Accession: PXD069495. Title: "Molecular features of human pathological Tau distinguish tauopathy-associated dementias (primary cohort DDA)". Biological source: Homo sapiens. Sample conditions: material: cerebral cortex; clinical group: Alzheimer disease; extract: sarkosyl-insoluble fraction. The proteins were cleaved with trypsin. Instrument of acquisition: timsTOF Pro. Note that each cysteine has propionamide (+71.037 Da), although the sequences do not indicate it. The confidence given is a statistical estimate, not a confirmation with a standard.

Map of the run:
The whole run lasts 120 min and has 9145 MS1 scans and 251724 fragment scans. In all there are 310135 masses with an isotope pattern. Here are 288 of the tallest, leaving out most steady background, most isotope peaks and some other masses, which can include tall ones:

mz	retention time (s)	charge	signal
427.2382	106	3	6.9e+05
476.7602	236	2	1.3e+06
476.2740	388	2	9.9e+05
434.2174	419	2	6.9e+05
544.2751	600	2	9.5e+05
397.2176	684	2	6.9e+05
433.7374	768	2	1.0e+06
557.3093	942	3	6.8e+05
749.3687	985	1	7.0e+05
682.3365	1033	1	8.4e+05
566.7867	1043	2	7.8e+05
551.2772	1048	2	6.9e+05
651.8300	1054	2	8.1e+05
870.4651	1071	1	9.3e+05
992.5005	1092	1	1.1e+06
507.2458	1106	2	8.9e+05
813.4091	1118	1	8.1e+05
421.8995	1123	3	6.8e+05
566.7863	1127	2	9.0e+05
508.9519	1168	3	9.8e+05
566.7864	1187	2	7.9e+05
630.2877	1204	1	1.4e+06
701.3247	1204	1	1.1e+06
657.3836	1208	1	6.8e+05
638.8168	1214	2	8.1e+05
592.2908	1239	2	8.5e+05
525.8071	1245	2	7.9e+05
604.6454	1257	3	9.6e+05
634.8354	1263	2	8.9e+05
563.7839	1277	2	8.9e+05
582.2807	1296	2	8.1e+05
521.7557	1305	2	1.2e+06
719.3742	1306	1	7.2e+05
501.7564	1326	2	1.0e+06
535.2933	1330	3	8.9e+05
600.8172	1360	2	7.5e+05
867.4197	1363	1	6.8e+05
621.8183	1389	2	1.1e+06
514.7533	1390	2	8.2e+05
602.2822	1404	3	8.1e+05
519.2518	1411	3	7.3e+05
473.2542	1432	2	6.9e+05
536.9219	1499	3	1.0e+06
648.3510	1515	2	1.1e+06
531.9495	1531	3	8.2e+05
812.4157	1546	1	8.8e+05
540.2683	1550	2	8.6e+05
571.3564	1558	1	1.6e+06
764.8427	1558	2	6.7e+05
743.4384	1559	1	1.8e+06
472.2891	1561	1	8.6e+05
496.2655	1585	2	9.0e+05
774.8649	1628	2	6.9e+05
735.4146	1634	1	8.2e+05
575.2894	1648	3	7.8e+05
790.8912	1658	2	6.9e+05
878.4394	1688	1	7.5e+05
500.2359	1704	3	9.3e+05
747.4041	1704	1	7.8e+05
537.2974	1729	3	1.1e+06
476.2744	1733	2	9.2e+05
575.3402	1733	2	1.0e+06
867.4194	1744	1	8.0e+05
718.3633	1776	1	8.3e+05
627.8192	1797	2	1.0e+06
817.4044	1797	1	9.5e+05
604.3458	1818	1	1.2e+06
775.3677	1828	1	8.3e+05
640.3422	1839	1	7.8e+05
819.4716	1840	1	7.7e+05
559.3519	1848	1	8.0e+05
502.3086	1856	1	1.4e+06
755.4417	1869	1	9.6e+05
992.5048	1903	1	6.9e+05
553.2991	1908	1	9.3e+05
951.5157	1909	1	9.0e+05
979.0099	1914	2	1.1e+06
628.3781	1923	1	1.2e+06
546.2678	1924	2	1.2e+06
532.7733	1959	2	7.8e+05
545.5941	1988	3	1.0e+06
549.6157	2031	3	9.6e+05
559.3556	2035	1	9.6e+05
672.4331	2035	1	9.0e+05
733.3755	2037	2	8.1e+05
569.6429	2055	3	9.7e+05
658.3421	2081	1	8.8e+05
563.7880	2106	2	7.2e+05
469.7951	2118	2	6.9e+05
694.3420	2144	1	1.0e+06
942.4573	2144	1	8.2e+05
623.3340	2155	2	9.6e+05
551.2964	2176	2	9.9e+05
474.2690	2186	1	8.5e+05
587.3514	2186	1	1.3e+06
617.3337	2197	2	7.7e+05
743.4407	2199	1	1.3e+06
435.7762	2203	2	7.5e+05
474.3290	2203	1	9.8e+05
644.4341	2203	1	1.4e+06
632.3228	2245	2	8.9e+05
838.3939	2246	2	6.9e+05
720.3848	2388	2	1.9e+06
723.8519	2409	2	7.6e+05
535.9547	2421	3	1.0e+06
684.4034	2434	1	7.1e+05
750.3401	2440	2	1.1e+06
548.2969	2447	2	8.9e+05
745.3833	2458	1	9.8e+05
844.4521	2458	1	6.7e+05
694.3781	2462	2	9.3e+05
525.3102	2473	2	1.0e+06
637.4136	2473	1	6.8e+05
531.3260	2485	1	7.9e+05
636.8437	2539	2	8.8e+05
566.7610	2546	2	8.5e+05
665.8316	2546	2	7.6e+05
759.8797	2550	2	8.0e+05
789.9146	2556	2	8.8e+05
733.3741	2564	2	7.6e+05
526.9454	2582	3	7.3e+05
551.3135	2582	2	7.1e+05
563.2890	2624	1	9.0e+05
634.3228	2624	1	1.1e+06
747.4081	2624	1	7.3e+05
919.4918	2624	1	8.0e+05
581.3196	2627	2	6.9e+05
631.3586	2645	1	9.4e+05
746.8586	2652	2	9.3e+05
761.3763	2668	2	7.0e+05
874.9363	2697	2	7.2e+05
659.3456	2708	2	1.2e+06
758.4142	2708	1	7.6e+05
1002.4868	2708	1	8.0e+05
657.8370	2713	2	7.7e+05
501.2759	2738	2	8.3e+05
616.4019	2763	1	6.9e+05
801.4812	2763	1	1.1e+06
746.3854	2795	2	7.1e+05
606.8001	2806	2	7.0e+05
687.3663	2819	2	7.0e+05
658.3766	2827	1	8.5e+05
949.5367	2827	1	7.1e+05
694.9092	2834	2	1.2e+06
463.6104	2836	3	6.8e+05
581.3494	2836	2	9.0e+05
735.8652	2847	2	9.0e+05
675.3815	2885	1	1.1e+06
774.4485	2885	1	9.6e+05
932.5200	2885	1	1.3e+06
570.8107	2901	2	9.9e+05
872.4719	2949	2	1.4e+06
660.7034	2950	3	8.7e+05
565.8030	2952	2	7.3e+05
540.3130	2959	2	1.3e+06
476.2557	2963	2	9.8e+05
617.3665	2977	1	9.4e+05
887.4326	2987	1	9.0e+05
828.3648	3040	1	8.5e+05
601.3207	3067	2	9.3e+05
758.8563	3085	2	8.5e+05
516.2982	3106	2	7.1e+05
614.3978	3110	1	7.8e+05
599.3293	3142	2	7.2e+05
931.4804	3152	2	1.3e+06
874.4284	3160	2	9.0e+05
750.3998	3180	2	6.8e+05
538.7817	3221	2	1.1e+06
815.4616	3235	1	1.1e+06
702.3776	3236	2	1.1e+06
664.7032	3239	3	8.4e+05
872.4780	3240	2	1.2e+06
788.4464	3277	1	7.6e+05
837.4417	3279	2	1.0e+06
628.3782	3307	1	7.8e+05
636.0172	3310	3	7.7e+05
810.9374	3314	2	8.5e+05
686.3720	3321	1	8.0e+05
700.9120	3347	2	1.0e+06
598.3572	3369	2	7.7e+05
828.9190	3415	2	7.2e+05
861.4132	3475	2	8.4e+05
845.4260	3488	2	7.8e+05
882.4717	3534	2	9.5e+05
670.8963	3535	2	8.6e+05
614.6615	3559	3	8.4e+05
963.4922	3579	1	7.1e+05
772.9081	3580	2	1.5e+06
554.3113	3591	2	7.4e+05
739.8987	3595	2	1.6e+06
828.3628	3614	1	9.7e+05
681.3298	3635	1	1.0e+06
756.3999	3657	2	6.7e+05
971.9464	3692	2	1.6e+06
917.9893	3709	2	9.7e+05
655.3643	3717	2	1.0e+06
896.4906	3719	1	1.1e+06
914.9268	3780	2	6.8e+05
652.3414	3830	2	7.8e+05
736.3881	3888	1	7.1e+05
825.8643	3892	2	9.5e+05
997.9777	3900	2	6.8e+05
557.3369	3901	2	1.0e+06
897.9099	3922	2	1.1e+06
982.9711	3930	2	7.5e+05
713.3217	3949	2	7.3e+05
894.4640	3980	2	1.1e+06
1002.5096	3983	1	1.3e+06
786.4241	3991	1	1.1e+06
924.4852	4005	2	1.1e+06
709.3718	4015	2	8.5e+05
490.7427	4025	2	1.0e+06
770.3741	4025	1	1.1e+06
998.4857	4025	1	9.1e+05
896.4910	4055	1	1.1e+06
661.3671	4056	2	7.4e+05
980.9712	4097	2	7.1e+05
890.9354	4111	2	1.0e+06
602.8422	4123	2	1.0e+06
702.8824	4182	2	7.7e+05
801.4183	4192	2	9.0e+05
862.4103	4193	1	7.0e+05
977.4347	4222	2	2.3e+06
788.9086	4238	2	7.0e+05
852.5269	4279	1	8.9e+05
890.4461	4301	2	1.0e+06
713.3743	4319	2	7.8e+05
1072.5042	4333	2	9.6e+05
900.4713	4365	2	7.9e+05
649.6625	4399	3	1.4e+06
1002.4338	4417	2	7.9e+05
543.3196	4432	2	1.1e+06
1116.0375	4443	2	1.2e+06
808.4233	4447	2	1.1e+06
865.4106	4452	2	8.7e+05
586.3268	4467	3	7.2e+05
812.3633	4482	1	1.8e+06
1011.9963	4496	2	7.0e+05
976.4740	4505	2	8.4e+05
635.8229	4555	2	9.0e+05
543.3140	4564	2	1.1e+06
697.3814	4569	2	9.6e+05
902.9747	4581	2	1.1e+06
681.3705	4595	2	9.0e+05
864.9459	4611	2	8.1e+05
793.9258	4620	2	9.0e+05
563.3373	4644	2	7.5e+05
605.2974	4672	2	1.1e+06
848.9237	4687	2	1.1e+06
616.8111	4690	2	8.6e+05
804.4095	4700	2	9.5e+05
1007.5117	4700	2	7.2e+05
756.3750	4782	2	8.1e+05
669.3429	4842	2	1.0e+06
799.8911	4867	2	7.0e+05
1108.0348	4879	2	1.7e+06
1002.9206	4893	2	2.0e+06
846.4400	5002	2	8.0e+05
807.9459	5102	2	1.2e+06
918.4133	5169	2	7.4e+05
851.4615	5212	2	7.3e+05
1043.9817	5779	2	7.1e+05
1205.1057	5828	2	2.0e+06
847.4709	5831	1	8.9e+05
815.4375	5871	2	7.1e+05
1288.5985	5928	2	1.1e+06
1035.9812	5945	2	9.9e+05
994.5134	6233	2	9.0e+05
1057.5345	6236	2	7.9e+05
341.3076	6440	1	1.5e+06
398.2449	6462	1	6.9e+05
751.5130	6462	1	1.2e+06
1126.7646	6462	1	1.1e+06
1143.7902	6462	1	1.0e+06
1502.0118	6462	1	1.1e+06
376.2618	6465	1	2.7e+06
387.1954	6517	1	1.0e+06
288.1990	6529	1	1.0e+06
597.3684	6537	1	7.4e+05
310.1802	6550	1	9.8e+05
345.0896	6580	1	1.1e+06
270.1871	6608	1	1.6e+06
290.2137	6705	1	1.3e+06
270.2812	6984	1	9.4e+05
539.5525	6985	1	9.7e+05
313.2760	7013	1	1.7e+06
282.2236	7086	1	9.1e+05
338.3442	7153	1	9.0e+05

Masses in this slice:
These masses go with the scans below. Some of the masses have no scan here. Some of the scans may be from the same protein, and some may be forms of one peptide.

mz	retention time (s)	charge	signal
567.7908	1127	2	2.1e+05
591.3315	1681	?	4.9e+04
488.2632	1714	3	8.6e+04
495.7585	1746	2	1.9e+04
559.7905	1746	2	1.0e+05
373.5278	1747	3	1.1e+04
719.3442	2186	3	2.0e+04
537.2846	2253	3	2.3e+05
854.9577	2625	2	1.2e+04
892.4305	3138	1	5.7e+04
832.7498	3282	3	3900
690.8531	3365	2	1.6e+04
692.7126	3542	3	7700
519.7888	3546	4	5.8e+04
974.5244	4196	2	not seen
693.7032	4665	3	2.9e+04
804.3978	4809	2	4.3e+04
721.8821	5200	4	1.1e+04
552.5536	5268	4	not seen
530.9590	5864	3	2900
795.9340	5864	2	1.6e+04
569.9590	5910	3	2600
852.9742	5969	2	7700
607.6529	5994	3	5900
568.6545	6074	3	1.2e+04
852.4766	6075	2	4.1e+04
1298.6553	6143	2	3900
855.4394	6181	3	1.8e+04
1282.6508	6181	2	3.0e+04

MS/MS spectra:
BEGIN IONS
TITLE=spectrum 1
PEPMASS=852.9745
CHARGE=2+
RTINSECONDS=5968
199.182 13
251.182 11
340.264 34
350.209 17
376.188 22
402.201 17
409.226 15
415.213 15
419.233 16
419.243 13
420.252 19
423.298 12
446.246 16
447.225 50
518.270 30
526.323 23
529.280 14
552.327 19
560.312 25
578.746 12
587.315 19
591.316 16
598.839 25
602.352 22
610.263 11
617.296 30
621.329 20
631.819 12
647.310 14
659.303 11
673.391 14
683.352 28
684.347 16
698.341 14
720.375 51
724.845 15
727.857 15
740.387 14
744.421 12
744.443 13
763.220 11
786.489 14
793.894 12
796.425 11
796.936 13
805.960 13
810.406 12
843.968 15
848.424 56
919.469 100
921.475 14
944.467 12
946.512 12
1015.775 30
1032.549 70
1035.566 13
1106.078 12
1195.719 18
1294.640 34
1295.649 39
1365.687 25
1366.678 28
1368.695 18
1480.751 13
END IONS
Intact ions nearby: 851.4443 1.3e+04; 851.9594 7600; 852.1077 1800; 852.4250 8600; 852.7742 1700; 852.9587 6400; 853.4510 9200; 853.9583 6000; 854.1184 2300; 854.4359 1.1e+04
Best match: ILLAN[Deamidated]FLAQTEALMR, probability 0.99
Fragment annotation: 919.469 is y8 | 1032.549 is y9 | 848.424 is y7 | 720.375 is y6 | 447.225 is internal LAN[Deamidated]F | 1295.649 is y11 M+1 | 1294.640 is y11 | 340.264 is b3 | 683.352 is y12^2+ | 1365.687 is y12 | 526.323 is b5 | 376.188 is internal N[Deamidated]FL | 843.968 is precursor-H2O^2+ | 786.489 is b7 | 673.391 is b6 | 419.243 is y3 | 199.182 is a2 | 796.425 is y14^2+

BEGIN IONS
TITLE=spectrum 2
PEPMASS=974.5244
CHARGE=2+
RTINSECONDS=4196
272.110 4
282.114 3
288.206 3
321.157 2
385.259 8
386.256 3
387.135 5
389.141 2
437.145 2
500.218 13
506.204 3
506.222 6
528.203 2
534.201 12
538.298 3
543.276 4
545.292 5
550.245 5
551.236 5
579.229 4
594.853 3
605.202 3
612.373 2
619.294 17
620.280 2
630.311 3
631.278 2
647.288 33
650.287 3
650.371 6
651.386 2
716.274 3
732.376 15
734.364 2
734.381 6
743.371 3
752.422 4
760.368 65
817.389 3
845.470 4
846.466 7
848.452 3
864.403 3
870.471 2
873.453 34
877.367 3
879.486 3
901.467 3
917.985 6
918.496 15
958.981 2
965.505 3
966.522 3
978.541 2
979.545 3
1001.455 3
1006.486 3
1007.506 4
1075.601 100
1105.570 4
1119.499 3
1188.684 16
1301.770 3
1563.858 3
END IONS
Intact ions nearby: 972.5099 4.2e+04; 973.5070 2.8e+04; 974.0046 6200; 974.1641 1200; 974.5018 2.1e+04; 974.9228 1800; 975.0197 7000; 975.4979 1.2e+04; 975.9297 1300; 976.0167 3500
Best match: IPCDFLIPVQTQHPIR, probability 0.99
Fragment annotation: 1075.601 is y9 | 760.368 is b6 | 873.453 is b7 | 647.288 is b5 | 619.294 is a5 | 1188.684 is y10 | 732.376 is a6 | 500.218 is b4 | 534.201 is internal PCDF | 385.259 is y3 | 650.371 is y5 | 917.985 is y15^2+ | 387.135 is internal PCD | 1301.770 is y11 | 879.486 is y7 | 594.853 is y10^2+ | 1563.858 is y13 | 538.298 is y9^2+ | 979.545 is y8 M+1 | 288.206 is y2 | 978.541 is y8 | 651.386 is y11^2+

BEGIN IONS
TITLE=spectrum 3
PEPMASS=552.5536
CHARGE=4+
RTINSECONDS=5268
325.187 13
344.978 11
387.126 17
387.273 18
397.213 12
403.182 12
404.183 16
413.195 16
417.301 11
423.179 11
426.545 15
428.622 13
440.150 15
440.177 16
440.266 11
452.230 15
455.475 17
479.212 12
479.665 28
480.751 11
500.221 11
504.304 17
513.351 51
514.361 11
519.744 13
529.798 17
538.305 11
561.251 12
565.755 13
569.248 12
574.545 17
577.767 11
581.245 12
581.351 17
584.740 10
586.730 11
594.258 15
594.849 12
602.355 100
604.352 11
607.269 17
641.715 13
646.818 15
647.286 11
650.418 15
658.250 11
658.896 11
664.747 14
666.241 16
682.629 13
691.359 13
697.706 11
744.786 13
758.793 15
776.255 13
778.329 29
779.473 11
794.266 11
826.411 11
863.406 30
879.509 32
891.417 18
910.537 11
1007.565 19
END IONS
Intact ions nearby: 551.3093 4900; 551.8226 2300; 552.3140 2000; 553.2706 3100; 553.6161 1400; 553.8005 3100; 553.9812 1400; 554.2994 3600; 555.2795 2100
Best match: MIPCDFLIPVQTQHPIRK, probability 0.90
Fragment annotation: 602.355 is y10^2+ | 513.351 is y4 | 879.509 is y7 | 778.329 is b6 | 1007.565 is y8 | 891.417 is b7 | 504.304 is internal HPIR | 650.418 is y5 | 325.187 is internal PVQ | 691.359 is internal PVQTQH | 440.266 is y7^2+ | 647.286 is internal PCDFL | 658.896 is y11^2+ | 500.221 is internal IPCD

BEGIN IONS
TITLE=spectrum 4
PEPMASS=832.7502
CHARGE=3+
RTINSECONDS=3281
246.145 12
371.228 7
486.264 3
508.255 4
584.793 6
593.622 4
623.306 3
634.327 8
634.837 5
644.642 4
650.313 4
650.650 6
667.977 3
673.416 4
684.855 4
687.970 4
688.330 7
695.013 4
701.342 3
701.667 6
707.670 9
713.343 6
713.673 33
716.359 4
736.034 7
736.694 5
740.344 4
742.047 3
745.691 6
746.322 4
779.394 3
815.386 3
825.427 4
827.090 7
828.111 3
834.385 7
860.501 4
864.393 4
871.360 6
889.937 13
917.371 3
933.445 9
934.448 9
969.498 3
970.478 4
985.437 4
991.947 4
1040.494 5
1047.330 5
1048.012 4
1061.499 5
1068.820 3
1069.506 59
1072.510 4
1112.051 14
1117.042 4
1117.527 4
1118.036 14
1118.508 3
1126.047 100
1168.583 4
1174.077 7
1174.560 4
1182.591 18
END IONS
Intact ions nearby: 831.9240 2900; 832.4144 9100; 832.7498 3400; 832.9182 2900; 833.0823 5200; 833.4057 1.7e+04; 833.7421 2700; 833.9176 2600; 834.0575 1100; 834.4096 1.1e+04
Best match: KIEPELDGSAQVTSHDASTNGLIN, probability 0.90
Fragment annotation: 1126.047 is b22^2+ | 1069.506 is b21^2+ | 1182.591 is b23^2+ | 889.937 is b17^2+ | 246.145 is y2 | 933.445 is b18^2+ | 634.327 is b12^2+ | 371.228 is b3 | 1174.077 is b23-NH3^2+ | 584.793 is b11^2+ | 825.427 is b7 | 684.855 is b13^2+ | 1117.042 is b22-H2O^2+ | 1168.583 is b11 | 1117.527 is b22-NH3^2+ | 969.498 is b9 | 701.342 is y7-NH3

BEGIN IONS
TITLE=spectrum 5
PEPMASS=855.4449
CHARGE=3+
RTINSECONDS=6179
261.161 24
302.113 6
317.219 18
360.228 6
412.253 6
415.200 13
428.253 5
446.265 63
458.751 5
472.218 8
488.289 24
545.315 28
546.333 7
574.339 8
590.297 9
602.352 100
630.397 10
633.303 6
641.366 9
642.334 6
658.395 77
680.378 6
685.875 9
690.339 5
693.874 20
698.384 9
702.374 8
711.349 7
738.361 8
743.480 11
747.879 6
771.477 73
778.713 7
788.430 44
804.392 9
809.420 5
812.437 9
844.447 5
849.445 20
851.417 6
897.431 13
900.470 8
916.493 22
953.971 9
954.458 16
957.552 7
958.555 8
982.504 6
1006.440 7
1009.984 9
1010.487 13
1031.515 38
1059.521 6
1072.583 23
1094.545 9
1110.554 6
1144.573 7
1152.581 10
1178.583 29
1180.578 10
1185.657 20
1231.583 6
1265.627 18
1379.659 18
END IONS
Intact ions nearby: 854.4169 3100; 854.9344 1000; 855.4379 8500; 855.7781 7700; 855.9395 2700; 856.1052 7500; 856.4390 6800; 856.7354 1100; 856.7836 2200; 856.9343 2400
Best match: IFVQGIIWDINSFDQWGVELGK, probability 0.99
Fragment annotation: 602.352 is y6 | 658.395 is b6 | 771.477 is b7 | 446.265 is y4 | 788.430 is y7 | 1031.515 is y9 | 1178.583 is y10 | 545.315 is b5 | 488.289 is b4 | 261.161 is b2 | 1072.583 is b9 | 916.493 is y8 | 849.445 is precursor-H2O^3+ | 1185.657 is b10 | 1265.627 is y11 | 1379.659 is y12 | 317.219 is y3 | 415.200 is internal IWD | 897.431 is y15^2+ | 743.480 is a7 | 630.397 is a6 | 1152.581 is y20^2+ | 804.392 is y14^2+ | 953.971 is y16^2+ | 641.366 is b6-NH3 | 1094.545 is y19-NH3^2+ | 958.555 is b8 M+1 | 738.361 is y13-NH3^2+ | 472.218 is internal WGVE | 957.552 is b8 | 633.303 is y11^2+ | 360.228 is b3 | 412.253 is internal QGII | 302.113 is internal WD | 428.253 is y4-H2O | 690.339 is y12^2+ | 458.751 is y8^2+

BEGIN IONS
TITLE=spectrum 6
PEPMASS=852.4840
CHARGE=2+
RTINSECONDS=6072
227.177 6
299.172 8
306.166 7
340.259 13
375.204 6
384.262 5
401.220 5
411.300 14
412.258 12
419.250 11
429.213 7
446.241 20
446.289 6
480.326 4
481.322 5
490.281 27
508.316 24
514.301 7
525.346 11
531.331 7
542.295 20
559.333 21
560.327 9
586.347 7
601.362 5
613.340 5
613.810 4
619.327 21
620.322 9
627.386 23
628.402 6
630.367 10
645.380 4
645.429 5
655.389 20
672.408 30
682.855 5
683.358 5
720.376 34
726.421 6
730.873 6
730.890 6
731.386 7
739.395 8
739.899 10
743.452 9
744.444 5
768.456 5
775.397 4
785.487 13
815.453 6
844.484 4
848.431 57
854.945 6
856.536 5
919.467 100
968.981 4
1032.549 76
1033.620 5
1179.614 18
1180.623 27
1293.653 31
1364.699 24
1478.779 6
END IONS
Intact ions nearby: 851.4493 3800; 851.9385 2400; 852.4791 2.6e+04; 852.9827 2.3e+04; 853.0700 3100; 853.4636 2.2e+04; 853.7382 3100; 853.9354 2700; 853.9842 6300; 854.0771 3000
Against scan 1, this peptide measures about 0.98 Da lighter. Shared peaks include scan 1's b3, y3, y6, y7, y8 and y9. Shifted by that mass, divided by the ion's charge: scan 1's b5 to 525.346, b6 to 672.408, y11 to 1293.653, y12 to 1364.699, y12^2+ to 682.855.
Best match: ILLANFLAQTEALMR, probability 0.99
Fragment annotation: 919.467 is y8 | 1032.549 is y9 | 848.431 is y7 | 720.376 is y6 | 1293.653 is y11 | 672.408 is b6 | 490.281 is y4 | 508.316 is b5-NH3 | 1364.699 is y12 | 619.327 is y5 | 446.241 is internal LANF | 655.389 is b6-NH3 | 1179.614 is y10 | 411.300 is b4 | 785.487 is b7 | 340.259 is b3 | 412.258 is internal LLAN | 525.346 is b5 | 419.250 is y3 | 739.899 is y13^2+ M+1 | 739.395 is y13^2+ | 299.172 is internal LAN | 731.386 is y13-NH3^2+ M+1 | 227.177 is b2 | 375.204 is internal NFL | 730.890 is y13-NH3^2+ | 856.536 is b8 | 683.358 is y12^2+ M+1 | 682.855 is y12^2+ | 768.456 is b7-NH3

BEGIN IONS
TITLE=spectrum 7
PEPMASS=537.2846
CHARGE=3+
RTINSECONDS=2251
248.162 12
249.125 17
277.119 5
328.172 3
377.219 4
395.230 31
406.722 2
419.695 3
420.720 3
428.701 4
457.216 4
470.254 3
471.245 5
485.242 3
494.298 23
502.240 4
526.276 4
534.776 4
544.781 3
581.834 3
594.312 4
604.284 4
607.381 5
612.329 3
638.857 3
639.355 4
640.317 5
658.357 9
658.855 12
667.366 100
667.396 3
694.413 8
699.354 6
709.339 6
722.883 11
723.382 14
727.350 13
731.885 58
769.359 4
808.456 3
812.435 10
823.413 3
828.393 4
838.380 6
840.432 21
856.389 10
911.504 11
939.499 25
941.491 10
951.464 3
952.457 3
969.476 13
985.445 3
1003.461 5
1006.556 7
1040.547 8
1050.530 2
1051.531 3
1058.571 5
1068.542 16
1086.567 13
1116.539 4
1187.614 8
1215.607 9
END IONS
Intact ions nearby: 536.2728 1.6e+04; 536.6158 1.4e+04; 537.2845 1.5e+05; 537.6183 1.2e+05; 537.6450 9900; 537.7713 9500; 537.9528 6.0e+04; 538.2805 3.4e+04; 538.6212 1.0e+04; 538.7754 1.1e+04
Best match: FEGNRPTNSIVFTK, probability 0.99
Fragment annotation: 667.366 is y12^2+ | 731.885 is y13^2+ | 395.230 is y3 | 494.298 is y4 | 249.125 is a2 | 723.382 is y13-NH3^2+ | 658.855 is y12-NH3^2+ | 248.162 is y2 | 722.883 is y13-H2O^2+ | 658.357 is y12-H2O^2+ | 1215.607 is b11 | 694.413 is y6 | 1187.614 is a11 | 1006.556 is y9 | 1003.461 is b9 | 277.119 is b2 | 607.381 is y5 | 604.284 is b5 | 1116.539 is b10 | 639.355 is y11^2+ M+1 | 377.219 is y3-H2O | 457.216 is internal EGNR | 502.240 is b9^2+ | 808.456 is y7 | 328.172 is internal GNR | 985.445 is b9-H2O | 638.857 is y11^2+ | 581.834 is y10^2+

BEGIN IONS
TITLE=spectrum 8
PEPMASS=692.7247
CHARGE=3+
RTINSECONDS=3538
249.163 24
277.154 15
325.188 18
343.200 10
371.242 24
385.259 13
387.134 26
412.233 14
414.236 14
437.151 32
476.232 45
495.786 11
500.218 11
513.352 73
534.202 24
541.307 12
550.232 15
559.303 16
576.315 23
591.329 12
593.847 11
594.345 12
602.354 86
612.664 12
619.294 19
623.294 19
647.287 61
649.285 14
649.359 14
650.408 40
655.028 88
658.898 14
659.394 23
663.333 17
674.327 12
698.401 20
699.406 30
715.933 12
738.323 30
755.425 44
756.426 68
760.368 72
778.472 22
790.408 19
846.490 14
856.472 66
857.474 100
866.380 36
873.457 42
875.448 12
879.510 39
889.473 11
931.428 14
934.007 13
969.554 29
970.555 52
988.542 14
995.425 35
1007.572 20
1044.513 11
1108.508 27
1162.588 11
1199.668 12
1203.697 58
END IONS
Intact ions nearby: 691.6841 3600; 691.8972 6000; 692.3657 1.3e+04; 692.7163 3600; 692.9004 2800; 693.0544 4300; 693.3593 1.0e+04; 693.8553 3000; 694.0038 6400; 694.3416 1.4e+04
Compared with scan 2, the neutral mass is about 128.12 Da heavier. Recurring here: scan 2's b4, b5, b6 and b7. Shifted by that mass, divided by the ion's charge: scan 2's y5 to 778.472 (y6 here), y9 to 1203.697 (y10 here), y9^2+ to 602.354 (y10^2+ here), y10^2+ to 658.898 (y11^2+ here).
Best match: IPCDFLIPVQTQHPIRK, probability 0.99
Fragment annotation: 655.028 is y16^3+ | 602.354 is y10^2+ | 513.352 is y4 | 760.368 is b6 | 647.287 is b5 | 1203.697 is y10 | 873.457 is b7 | 650.408 is y5 | 879.510 is y7 | 437.151 is internal CDF | 387.134 is internal PCD | 534.202 is internal PCDF | 778.472 is y6 | 1007.572 is y8 | 619.294 is a5 | 325.188 is internal PVQ | 550.232 is internal CDFL | 658.898 is y11^2+ | 846.490 is y14^2+ | 594.345 is y10-NH3^2+ M+1 | 495.786 is y8-NH3^2+ | 593.847 is y10-NH3^2+ | 500.218 is b4

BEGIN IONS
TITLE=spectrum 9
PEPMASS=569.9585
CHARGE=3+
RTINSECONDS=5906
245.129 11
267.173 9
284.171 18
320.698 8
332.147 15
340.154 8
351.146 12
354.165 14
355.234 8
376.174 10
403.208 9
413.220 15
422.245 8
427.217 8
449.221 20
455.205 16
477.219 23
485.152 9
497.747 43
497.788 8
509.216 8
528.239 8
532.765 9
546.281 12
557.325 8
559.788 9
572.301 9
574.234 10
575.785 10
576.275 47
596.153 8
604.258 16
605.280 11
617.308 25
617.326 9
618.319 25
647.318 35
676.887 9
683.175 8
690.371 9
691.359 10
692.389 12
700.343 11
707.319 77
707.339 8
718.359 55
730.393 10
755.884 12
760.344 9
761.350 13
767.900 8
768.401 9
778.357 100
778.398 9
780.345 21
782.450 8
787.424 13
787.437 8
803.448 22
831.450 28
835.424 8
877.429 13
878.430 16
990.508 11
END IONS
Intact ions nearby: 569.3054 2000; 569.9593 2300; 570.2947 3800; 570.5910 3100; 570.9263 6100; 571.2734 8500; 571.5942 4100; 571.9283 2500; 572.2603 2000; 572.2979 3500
Best match: TPFMLGALVAMYEHK, probability 0.99
Fragment annotation: 778.357 is y6 | 707.319 is y5 | 718.359 is b7 | 576.275 is y4 | 647.318 is b6 | 831.450 is b8 | 617.308 is internal PFMLGA | 477.219 is b4 | 803.448 is a8 | 449.221 is a4 | 284.171 is y2 | 413.220 is y3 | 354.165 is y5^2+ | 877.429 is y7 | 990.508 is y8 | 700.343 is b7-H2O | 245.129 is internal PF | 559.788 is y10^2+ | 572.301 is b5-H2O | 760.344 is y6-H2O | 355.234 is internal LGAL

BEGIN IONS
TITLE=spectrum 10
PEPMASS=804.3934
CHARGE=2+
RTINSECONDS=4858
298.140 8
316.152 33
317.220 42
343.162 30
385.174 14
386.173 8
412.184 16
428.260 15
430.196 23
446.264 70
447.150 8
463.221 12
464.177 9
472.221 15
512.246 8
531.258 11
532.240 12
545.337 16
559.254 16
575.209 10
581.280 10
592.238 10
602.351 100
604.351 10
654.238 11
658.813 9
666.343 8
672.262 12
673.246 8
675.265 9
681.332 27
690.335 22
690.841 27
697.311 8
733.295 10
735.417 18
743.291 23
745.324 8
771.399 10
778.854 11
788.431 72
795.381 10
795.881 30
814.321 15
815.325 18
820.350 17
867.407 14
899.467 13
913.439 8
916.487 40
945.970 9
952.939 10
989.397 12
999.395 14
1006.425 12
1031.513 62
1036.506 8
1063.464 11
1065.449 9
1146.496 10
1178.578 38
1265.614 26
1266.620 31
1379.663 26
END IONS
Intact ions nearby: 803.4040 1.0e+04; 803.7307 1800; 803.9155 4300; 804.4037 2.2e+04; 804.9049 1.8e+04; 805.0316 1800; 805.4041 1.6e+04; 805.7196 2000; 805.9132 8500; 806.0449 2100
Relative to scan 5, this peptide measures about 956.54 Da lighter. Recurring here: scan 5's y6, y7, y8, y9, y10, y11, y12 and y12^2+.
Best match: DINSFDQWGVELGK, probability 0.99
Fragment annotation: 602.351 is y6 | 788.431 is y7 | 446.264 is y4 | 1031.513 is y9 | 317.220 is y3 | 916.487 is y8 | 1178.578 is y10 | 1266.620 is y11 M+1 | 795.881 is precursor-NH3^2+ | 343.162 is b3 | 681.332 is y12-H2O^2+ | 690.841 is y12^2+ M+1 | 1379.663 is y12 | 1265.614 is y11 | 430.196 is b4 | 690.335 is y12^2+ | 820.350 is b7 | 412.184 is b4-H2O | 559.254 is b5-H2O | 545.337 is y5 | 472.221 is internal WGVE | 899.467 is y8-NH3 | 989.397 is b8-NH3 | 1006.425 is b8 | 1063.464 is b9 | 795.381 is precursor-H2O^2+ | 771.399 is y7-NH3 | 581.280 is y10-NH3^2+ | 464.177 is internal NSFD | 675.265 is b6-NH3

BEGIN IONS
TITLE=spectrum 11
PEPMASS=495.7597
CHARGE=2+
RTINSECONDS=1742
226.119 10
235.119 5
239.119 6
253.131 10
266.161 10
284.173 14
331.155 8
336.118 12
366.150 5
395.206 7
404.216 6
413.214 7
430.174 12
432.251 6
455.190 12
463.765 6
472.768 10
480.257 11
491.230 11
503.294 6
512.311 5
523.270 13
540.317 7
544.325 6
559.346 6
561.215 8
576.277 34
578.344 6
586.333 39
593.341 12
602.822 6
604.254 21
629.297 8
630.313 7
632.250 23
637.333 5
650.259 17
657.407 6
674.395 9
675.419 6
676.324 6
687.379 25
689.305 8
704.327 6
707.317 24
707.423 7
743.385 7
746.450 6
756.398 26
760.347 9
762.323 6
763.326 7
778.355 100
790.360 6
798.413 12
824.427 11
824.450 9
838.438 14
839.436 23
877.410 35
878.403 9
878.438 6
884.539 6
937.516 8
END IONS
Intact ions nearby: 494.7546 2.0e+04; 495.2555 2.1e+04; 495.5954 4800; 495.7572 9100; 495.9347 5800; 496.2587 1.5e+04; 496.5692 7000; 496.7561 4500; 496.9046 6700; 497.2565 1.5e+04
Against scan 9, this peptide measures about 717.35 Da lighter. Recurring here: scan 9's y2, y3, y4, y5 and y6.
Best match: LVAMYEHK, probability 0.99
Fragment annotation: 778.355 is y6 | 576.277 is y4 | 707.317 is y5 | 284.173 is y2 | 430.174 is internal YEH | 266.161 is y2-H2O | 760.347 is y6-H2O | 561.215 is internal MYEH | 689.305 is y5-H2O | 395.206 is y3-H2O | 413.214 is y3 | 366.150 is internal AMY

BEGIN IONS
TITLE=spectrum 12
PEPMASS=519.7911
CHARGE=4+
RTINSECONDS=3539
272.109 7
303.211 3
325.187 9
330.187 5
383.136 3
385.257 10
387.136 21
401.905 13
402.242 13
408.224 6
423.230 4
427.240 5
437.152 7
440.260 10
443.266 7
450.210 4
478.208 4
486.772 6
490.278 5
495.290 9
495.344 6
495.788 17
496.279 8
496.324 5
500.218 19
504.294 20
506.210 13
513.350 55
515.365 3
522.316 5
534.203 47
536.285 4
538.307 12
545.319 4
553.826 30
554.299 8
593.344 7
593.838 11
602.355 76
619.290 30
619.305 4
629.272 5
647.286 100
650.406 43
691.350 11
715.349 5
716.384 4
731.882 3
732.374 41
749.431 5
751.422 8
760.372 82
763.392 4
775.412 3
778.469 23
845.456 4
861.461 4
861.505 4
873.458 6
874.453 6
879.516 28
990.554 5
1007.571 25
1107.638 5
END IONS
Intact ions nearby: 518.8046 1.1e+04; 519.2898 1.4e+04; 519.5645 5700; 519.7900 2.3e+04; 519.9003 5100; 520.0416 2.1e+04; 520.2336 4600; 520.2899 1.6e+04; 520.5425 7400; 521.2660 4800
The same neutral mass as scan 8, at another charge and at about the same time. Shared peaks include scan 8's b6, b7, y4, y5, y6, y7, y8 and y10^2+.
Best match: IPCDFLIPVQTQHPIRK, probability 0.99
Fragment annotation: 647.286 is b5 | 760.372 is b6 | 602.355 is y10^2+ | 513.350 is y4 | 534.203 is internal PCDF | 650.406 is y5 | 732.374 is a6 | 619.290 is a5 | 553.826 is y9^2+ | 879.516 is y7 | 1007.571 is y8 | 778.469 is y6 | 387.136 is internal PCD | 504.294 is y8^2+ | 500.218 is b4 | 402.242 is y10^3+ M+1 | 401.905 is y10^3+ | 691.350 is internal PVQTQH | 593.838 is y10-NH3^2+ | 440.260 is y7^2+ | 325.187 is internal PVQ | 495.290 is y8-H2O^2+ | 437.152 is internal CDF | 593.344 is y10-H2O^2+ | 873.458 is b7 | 495.344 is y4-H2O | 496.324 is y4-NH3 | 990.554 is y8-NH3 | 629.272 is b5-H2O | 861.505 is y7-H2O | 545.319 is y9-NH3^2+ | 845.456 is a7 | 303.211 is y2

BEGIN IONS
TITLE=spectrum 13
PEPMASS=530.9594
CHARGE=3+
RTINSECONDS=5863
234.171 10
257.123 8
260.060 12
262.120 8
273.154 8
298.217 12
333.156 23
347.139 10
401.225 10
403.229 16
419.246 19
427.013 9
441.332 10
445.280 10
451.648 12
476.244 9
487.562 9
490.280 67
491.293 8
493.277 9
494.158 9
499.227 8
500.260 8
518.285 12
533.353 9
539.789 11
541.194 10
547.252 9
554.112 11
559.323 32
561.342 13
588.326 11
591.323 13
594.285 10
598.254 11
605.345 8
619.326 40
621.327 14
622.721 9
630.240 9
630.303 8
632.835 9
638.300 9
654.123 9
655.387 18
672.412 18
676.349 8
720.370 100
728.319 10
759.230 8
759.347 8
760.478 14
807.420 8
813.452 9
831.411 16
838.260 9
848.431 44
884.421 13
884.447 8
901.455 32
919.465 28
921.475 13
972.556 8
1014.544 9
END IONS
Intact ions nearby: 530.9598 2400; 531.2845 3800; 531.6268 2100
Compared with scan 6, this peptide measures about 113.10 Da lighter. Shared peaks include scan 6's y3, y4, y5, y6, y7 and y8. Shifted by that mass: scan 6's b6 to 559.323 (b5 here).
Best match: LLANFLAQTEALMR, probability 0.99
Fragment annotation: 720.370 is y6 | 490.280 is y4 | 848.431 is y7 | 619.326 is y5 | 559.323 is b5 | 901.455 is y8-H2O | 919.465 is y8 | 333.156 is internal ANF | 419.246 is y3 | 672.412 is b6 | 655.387 is b6-NH3 | 831.411 is y7-NH3 | 298.217 is b3 | 1014.544 is y9-H2O | 972.556 is b9 | 262.120 is internal NF

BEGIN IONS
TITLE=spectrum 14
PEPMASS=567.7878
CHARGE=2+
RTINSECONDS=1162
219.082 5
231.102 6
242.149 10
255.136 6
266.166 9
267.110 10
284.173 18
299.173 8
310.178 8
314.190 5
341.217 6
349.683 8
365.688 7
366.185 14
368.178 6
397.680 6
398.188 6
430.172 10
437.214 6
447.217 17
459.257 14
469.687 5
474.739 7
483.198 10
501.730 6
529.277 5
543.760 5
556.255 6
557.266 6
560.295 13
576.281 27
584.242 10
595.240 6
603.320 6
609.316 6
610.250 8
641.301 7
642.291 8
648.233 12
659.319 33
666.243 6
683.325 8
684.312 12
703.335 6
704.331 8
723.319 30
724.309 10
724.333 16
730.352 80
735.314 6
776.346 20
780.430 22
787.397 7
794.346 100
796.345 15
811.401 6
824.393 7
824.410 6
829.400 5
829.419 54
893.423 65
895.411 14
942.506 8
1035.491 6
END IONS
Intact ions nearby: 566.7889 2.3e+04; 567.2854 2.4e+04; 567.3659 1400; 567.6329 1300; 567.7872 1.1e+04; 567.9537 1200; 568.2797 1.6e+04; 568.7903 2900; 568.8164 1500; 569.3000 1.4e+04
Best match: GALVAM[Oxidation]YEHK, probability 0.99
Fragment annotation: 794.346 is y6 | 730.352 is y6-CH4SO | 893.423 is y7 | 829.419 is y7-CH4SO | 659.319 is y5-CH4SO | 723.319 is y5 | 576.281 is y4 | 776.346 is y6-H2O | 284.173 is y2 | 447.217 is y7^2+ | 430.172 is internal YEH | 242.149 is b3 | 704.331 is b7-H2O | 942.506 is y8-CH4SO | 787.397 is b8-CH4SO | 397.680 is y6^2+ | 341.217 is b4

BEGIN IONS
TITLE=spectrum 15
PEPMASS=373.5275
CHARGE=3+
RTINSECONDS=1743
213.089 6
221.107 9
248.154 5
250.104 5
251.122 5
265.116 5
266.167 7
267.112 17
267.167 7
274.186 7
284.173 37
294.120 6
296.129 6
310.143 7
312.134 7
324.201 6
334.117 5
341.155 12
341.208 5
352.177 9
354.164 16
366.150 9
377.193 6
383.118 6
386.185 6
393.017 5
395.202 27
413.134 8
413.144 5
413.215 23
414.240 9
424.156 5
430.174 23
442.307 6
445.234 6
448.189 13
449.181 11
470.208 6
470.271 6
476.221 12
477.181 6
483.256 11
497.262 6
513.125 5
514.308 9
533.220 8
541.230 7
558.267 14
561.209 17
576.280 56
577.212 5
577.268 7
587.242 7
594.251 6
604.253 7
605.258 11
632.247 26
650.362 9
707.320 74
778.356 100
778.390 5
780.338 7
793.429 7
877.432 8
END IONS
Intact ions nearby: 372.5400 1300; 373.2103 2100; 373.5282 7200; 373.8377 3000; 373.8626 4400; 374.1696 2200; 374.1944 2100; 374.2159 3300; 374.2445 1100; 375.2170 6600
Relative to scan 14, this peptide measures about 16.00 Da lighter. Recurring here: that scan's y2 and y4. Moved by the same mass: that scan's y5 to 707.320, y6 to 778.356, y7 to 877.432.
Best match: GALVAMYEHK, probability 0.99
Fragment annotation: 778.356 is y6 | 707.320 is y5 | 576.280 is y4 | 284.173 is y2 | 395.202 is y3-H2O | 430.174 is internal YEH | 413.215 is y3 | 354.164 is y5^2+ | 558.267 is y4-H2O | 366.150 is internal AMY | 877.432 is y7 | 424.156 is internal MYE

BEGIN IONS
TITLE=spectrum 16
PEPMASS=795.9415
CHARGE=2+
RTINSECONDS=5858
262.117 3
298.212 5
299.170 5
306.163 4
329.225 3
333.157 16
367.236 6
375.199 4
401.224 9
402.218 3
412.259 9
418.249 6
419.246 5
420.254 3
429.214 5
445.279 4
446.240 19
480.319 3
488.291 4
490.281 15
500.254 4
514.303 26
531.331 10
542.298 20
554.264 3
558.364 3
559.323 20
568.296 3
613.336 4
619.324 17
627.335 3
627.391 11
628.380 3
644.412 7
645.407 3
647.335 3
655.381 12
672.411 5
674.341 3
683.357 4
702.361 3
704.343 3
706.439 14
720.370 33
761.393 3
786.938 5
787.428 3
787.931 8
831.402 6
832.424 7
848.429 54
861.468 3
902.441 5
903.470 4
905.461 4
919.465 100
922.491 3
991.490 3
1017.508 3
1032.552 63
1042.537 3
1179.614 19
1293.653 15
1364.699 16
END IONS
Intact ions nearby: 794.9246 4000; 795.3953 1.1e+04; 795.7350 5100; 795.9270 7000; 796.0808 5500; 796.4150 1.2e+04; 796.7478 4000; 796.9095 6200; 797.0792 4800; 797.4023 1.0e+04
Same neutral mass as scan 13, at another charge and at about the same time. Shared peaks include that scan's b5, b6, y3, y4, y5, y6, y7 and y8.
Best match: LLANFLAQTEALMR, probability 0.99
Fragment annotation: 919.465 is y8 | 1032.552 is y9 | 848.429 is y7 | 720.370 is y6 | 559.323 is b5 | 542.298 is b5-NH3 | 1179.614 is y10 | 446.240 is internal LANF | 619.324 is y5 | 333.157 is internal ANF | 1364.699 is y12 | 490.281 is y4 | 1293.653 is y11 | 655.381 is b6-NH3 | 531.331 is a5 | 412.259 is b4 | 644.412 is a6 | 831.402 is y7-NH3 | 902.441 is y8-NH3 | 419.246 is y3 | 298.212 is b3 | 299.170 is internal LAN | 672.411 is b6 | 786.938 is precursor-H2O^2+ | 306.163 is y2 | 674.341 is y12-NH3^2+ | 787.428 is precursor-NH3^2+ | 402.218 is y3-NH3 | 647.335 is y11^2+ | 702.361 is y6-H2O | 262.117 is internal NF

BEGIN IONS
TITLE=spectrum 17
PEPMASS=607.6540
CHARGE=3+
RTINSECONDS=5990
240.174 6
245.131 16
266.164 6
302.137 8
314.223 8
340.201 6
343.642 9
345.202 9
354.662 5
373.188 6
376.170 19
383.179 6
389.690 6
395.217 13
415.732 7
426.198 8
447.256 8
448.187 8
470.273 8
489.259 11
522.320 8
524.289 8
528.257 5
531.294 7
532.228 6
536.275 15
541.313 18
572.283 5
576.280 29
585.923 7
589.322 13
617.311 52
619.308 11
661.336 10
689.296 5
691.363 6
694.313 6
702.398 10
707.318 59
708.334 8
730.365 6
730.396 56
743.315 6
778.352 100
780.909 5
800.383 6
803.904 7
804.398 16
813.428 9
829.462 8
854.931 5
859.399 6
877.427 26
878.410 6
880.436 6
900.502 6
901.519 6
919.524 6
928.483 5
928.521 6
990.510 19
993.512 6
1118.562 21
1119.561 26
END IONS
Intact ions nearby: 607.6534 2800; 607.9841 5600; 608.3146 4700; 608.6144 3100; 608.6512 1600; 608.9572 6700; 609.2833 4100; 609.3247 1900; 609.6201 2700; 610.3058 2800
Compared with scan 9, the neutral mass is about 113.09 Da heavier. The peaks in common include that scan's y4, y5, y6, y7 and y8.
Best match: LTPFMLGALVAMYEHK, probability 0.90
Fragment annotation: 778.352 is y6 | 707.318 is y5 | 617.311 is internal PFMLGA | 576.280 is y4 | 1119.561 is y10 M+1 | 877.427 is y7 | 1118.562 is y10 | 376.170 is internal PFM | 990.510 is y8 | 536.275 is y14^3+ | 813.428 is b8-H2O | 803.904 is y14^2+ | 859.399 is y7-H2O | 373.188 is internal MLGA | 572.283 is b5-H2O | 689.296 is y5-H2O

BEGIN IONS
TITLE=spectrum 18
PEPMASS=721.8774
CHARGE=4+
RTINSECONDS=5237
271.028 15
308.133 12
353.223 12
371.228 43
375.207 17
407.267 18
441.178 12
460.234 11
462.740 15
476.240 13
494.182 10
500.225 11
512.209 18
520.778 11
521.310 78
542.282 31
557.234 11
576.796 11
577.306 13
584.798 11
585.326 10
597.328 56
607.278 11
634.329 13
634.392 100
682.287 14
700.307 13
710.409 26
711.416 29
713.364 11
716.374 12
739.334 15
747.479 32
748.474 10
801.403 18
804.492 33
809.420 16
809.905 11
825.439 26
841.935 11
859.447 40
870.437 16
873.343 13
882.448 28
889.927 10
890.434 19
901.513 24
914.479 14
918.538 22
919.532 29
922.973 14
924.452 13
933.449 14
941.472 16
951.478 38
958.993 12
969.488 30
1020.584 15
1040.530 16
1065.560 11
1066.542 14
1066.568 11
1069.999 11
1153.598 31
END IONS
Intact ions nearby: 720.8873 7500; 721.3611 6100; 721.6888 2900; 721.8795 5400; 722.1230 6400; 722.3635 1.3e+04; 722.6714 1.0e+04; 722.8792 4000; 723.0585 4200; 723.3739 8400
Relative to scan 4, this peptide measures about 388.25 Da heavier. The peaks in common include scan 4's b3, b7, b9, b11^2+, b12^2+, b17^2+ and b18^2+. Moved by the same mass: that scan's y2 to 634.392 (y5 here).
Best match: KIEPELDGSAQVTSHDASTNGLINFIK, probability 0.99
Fragment annotation: 634.392 is y5 | 521.310 is y4 | 597.328 is b5 | 371.228 is b3 | 951.478 is b9-H2O | 804.492 is y7 | 747.479 is y6 | 969.488 is b9 | 882.448 is b8 | 825.439 is b7 | 710.409 is b6 | 901.513 is y8-NH3 | 918.538 is y8 | 890.434 is b17^2+ M+1 | 407.267 is y3 | 809.420 is y15^2+ | 1040.530 is b10 | 933.449 is b18^2+ | 914.479 is y17-NH3^2+ | 922.973 is y17^2+ | 924.452 is b18-H2O^2+ | 476.240 is b9-H2O^2+ | 634.329 is b12^2+ | 353.223 is b3-H2O | 584.798 is b11^2+ | 889.927 is b17^2+

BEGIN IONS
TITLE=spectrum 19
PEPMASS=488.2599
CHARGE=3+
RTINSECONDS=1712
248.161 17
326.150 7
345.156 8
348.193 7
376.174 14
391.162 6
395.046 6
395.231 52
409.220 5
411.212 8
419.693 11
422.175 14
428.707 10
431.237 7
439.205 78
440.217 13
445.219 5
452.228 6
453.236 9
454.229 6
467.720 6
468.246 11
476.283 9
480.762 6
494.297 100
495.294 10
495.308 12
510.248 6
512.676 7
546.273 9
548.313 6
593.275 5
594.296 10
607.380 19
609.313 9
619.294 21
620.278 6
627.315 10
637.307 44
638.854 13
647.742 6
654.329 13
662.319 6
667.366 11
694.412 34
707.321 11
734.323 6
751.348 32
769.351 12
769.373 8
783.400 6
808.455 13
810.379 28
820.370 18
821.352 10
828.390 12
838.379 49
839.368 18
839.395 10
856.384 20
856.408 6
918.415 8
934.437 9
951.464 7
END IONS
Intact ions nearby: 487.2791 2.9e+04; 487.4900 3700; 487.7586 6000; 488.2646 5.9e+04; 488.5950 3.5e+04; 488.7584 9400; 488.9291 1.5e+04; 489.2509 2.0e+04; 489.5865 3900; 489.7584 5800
Against scan 7, this peptide measures about 147.07 Da lighter. Recurring here: scan 7's y2, y3, y4, y5, y6, y7, y11^2+ and y12^2+. Moved by the same mass: that scan's b9 to 856.384 (b8 here).
Best match: EGNRPTNSIVFTK, probability 0.99
Fragment annotation: 494.297 is y4 | 439.205 is b4-H2O | 395.231 is y3 | 838.379 is b8-H2O | 637.307 is b6-H2O | 694.412 is y6 | 751.348 is b7-H2O | 856.384 is b8 | 607.380 is y5 | 839.368 is b8-NH3 | 248.161 is y2 | 376.174 is b7-H2O^2+ | 638.854 is y11^2+ | 808.455 is y7 | 828.390 is a8 | 769.351 is b7 | 419.693 is b8-H2O^2+ | 667.366 is y12^2+ | 476.283 is y4-H2O | 348.193 is internal VFT | 951.464 is b9-H2O

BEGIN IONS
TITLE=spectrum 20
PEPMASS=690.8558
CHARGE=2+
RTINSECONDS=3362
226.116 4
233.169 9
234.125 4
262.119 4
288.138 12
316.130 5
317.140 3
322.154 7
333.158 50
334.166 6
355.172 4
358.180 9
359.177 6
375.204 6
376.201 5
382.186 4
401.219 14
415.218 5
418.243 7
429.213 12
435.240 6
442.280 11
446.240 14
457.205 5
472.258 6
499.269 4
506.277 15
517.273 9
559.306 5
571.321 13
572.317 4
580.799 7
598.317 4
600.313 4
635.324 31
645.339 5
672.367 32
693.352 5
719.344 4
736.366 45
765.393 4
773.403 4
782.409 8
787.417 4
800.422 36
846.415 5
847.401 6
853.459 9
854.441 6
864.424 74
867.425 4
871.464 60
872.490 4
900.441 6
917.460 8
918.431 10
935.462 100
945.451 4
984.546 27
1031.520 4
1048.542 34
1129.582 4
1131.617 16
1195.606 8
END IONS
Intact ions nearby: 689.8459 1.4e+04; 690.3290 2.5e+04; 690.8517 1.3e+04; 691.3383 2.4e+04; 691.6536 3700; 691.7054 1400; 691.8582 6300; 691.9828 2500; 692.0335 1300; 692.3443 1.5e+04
Best match: ANFLAQTEALM[Oxidation]R, probability 0.99
Fragment annotation: 935.462 is y8 | 864.424 is y7 | 871.464 is y8-CH4SO | 333.158 is b3 | 736.366 is y6 | 800.422 is y7-CH4SO | 1048.542 is y9 | 672.367 is y6-CH4SO | 635.324 is y5 | 984.546 is y9-CH4SO | 1131.617 is y10-CH4SO | 506.277 is y4 | 446.240 is b4 | 571.321 is y5-CH4SO | 429.213 is b4-NH3 | 442.280 is y4-CH4SO | 918.431 is y8-NH3 | 517.273 is b5 | 1195.606 is y10 | 917.460 is y8-H2O | 322.154 is y2 | 418.243 is a4 | 375.204 is internal NFL | 847.401 is y7-NH3 | 435.240 is y3 | 846.415 is y7-H2O | 316.130 is b3-NH3 | 415.218 is internal TEAL | 645.339 is b6 | 719.344 is y6-NH3 | 598.317 is y10^2+ | 1031.520 is y9-NH3 | 499.269 is b5-H2O | 234.125 is internal NF-CO | 262.119 is internal NF

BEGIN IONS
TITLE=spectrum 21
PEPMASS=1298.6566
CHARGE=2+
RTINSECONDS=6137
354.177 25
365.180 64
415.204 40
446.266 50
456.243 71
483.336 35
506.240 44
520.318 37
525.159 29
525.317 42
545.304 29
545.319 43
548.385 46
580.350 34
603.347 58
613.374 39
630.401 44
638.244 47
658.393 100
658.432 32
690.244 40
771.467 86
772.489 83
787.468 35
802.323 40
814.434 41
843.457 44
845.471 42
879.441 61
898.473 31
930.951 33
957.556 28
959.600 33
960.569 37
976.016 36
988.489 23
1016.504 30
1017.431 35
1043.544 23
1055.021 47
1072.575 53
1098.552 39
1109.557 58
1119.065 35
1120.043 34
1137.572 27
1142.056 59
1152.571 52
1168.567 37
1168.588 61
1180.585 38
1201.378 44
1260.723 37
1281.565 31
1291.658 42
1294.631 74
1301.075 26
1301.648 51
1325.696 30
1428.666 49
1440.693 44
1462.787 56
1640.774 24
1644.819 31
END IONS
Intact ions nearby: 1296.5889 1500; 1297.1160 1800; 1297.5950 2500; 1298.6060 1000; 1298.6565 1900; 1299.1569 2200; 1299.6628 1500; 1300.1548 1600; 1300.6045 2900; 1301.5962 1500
Best match: unidentified

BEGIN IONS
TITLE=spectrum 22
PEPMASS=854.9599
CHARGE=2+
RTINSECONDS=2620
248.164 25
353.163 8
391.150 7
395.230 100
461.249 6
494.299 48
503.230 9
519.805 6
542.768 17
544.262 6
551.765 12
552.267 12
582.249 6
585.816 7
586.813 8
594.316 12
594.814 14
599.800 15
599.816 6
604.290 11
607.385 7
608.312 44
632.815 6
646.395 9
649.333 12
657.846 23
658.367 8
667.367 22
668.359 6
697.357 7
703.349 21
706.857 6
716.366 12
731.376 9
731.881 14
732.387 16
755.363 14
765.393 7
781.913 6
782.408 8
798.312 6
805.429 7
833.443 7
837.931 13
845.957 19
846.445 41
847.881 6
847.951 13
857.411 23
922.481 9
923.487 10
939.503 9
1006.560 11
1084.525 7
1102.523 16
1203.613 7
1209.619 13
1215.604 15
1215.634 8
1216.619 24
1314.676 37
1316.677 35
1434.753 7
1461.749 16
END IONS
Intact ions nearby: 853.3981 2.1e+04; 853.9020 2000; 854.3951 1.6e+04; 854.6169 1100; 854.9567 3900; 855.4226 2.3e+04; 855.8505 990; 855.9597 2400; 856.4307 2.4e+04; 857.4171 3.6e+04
Against scan 7, the neutral mass is about 99.07 Da heavier. The peaks in common include that scan's y2, y3, y4, y5, y9, y12^2+ and y13^2+. Shifted by that mass, divided by the ion's charge: scan 7's b5 to 703.349 (b6 here), b9 to 1102.523 (b10 here), b9^2+ to 551.765 (b10^2+ here), b10 to 1215.604 (b11 here), b11 to 1314.676 (b12 here).
Best match: VFEGNRPTNSIVFTK, probability 0.99
Fragment annotation: 395.230 is y3 | 494.299 is y4 | 608.312 is b11^2+ | 846.445 is precursor-NH3^2+ | 1314.676 is b12 | 1316.677 is y12-NH3 | 248.164 is y2 | 657.846 is b12^2+ | 667.367 is y12^2+ | 703.349 is b6 | 845.957 is precursor-H2O^2+ | 542.768 is b10-H2O^2+ | 1461.749 is b13 | 1102.523 is b10 | 732.387 is y13^2+ M+1 | 599.800 is b11-NH3^2+ | 1215.604 is b11 | 731.881 is y13^2+ | 552.267 is b10^2+ M+1 | 551.765 is b10^2+ | 649.333 is b12-NH3^2+ | 1006.560 is y9 | 731.376 is b13^2+ | 782.408 is b7-H2O | 658.367 is y12-H2O^2+ | 607.385 is y5 | 805.429 is y14^2+ | 1084.525 is b10-H2O | 781.913 is b14^2+

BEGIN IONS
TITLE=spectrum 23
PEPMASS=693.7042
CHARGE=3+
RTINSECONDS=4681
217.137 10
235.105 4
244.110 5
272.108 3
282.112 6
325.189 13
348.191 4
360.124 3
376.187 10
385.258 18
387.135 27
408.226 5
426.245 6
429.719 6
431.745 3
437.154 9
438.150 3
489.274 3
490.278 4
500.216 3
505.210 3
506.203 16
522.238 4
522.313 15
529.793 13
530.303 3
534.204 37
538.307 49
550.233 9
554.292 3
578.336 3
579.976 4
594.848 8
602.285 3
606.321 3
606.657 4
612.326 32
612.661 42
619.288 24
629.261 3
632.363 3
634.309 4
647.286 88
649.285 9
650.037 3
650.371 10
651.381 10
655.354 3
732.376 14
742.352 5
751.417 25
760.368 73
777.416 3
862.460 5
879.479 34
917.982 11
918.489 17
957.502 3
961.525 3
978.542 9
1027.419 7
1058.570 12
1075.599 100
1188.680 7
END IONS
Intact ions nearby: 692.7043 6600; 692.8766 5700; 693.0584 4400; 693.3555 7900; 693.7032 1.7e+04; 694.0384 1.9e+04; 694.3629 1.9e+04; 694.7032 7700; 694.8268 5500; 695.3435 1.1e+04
Against scan 3, the neutral mass is about 128.09 Da lighter. Shifted by that mass, divided by the ion's charge: that scan's y4 to 385.258 (y3 here), y5 to 522.313 (y4 here), y7 to 751.417 (y6 here), y8 to 879.479 (y7 here), y10^2+ to 538.307 (y9^2+ here).
Best match: MIPCDFLIPVQTQHPIR, probability 0.99
Fragment annotation: 1075.599 is y9 | 647.286 is internal PCDFL | 760.368 is internal PCDFLI | 538.307 is y9^2+ | 612.661 is y15^3+ M+1 | 879.479 is y7 | 612.326 is y15^3+ | 387.135 is internal PCD | 751.417 is y6 | 385.258 is y3 | 918.489 is y15^2+ M+1 | 522.313 is y4 | 325.189 is internal PVQ | 529.793 is y9-NH3^2+ | 1058.570 is y9-NH3 | 917.982 is y15^2+ | 376.187 is internal DFL | 651.381 is y11^2+ | 217.137 is a2 | 650.371 is y5 | 978.542 is y8 | 550.233 is internal CDFL | 594.848 is y10^2+ | 1188.680 is y10 | 862.460 is y7-NH3 | 579.976 is y14^3+ | 500.216 is internal IPCD | 961.525 is y8-NH3 | 554.292 is internal PVQTQ

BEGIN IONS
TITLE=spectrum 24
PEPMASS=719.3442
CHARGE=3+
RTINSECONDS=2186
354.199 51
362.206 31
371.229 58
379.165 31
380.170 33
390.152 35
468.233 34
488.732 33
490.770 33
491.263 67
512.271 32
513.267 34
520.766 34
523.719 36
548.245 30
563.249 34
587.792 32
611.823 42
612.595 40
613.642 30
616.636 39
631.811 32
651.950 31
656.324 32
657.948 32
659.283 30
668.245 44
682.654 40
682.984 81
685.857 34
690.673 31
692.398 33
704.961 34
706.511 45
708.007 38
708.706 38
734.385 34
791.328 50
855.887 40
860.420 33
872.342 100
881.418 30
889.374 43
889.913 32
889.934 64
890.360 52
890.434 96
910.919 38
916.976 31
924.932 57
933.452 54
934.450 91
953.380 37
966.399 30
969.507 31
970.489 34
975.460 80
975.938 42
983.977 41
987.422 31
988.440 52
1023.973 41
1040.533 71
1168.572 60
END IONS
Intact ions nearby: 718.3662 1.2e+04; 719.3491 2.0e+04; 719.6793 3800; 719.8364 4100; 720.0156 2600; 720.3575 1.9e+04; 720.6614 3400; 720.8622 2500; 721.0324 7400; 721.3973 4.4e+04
Relative to scan 4, the neutral mass is about 340.22 Da lighter. Shared peaks include scan 4's b3, b9, b11, b17^2+ and b18^2+.
Best match: KIEPELDGSAQVTSHDASTNG, probability 0.90
Fragment annotation: 872.342 is y9-NH3 | 890.434 is b17^2+ M+1 | 975.460 is b19-NH3^2+ | 1040.533 is b10 | 889.934 is b17^2+ | 1168.572 is b11 | 371.229 is b3 | 924.932 is b18-NH3^2+ | 933.452 is b18^2+ | 988.440 is y10 | 354.199 is b3-NH3 | 889.374 is y9 | 983.977 is b19^2+ | 520.766 is b10^2+ | 692.398 is b6-H2O | 969.507 is b9 | 881.418 is b17-NH3^2+

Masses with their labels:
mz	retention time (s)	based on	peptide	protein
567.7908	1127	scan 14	GALVAM[Oxidation]YEHK	GPI
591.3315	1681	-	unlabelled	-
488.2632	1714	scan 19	EGNRPTNSIVFTK	GPI
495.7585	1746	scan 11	LVAMYEHK	GPI
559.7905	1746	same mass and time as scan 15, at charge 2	GALVAMYEHK	GPI
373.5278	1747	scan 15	GALVAMYEHK	GPI
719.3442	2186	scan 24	KIEPELDGSAQVTSHDASTNG	GPI
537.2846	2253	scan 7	FEGNRPTNSIVFTK	GPI
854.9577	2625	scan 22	VFEGNRPTNSIVFTK	GPI
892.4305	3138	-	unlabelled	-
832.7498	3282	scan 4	KIEPELDGSAQVTSHDASTNGLIN	GPI
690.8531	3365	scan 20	ANFLAQTEALM[Oxidation]R	GPI
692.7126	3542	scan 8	IPCDFLIPVQTQHPIRK	GPI
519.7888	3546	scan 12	IPCDFLIPVQTQHPIRK	GPI
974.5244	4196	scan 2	IPCDFLIPVQTQHPIR	GPI
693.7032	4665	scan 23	MIPCDFLIPVQTQHPIR	GPI
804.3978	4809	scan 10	DINSFDQWGVELGK	GPI
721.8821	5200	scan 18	KIEPELDGSAQVTSHDASTNGLINFIK	GPI
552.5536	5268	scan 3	MIPCDFLIPVQTQHPIRK	GPI
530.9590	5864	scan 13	LLANFLAQTEALMR	GPI
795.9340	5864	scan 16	LLANFLAQTEALMR	GPI
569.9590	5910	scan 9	TPFMLGALVAMYEHK	GPI
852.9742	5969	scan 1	ILLAN[Deamidated]FLAQTEALMR	GPI
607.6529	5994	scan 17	LTPFMLGALVAMYEHK	GPI
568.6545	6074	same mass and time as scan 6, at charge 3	ILLANFLAQTEALMR	GPI
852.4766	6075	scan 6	ILLANFLAQTEALMR	GPI
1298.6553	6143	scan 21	unlabelled	-
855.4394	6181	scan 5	IFVQGIIWDINSFDQWGVELGK	GPI
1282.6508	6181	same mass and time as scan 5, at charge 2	IFVQGIIWDINSFDQWGVELGK	GPI

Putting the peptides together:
- Scans 1, 2, 3, 4, 5, 6, 7, 8, 9, 10, 11, 12, 13, 14, 15, 16, 17, 18, 19, 20, 22, 23 and 24: 19 peptides of Glucose-6-phosphate isomerase (GPI, P06744). These scans cover residues 401-418, 424-438, 467-519 and 524-550 of its 558 residues.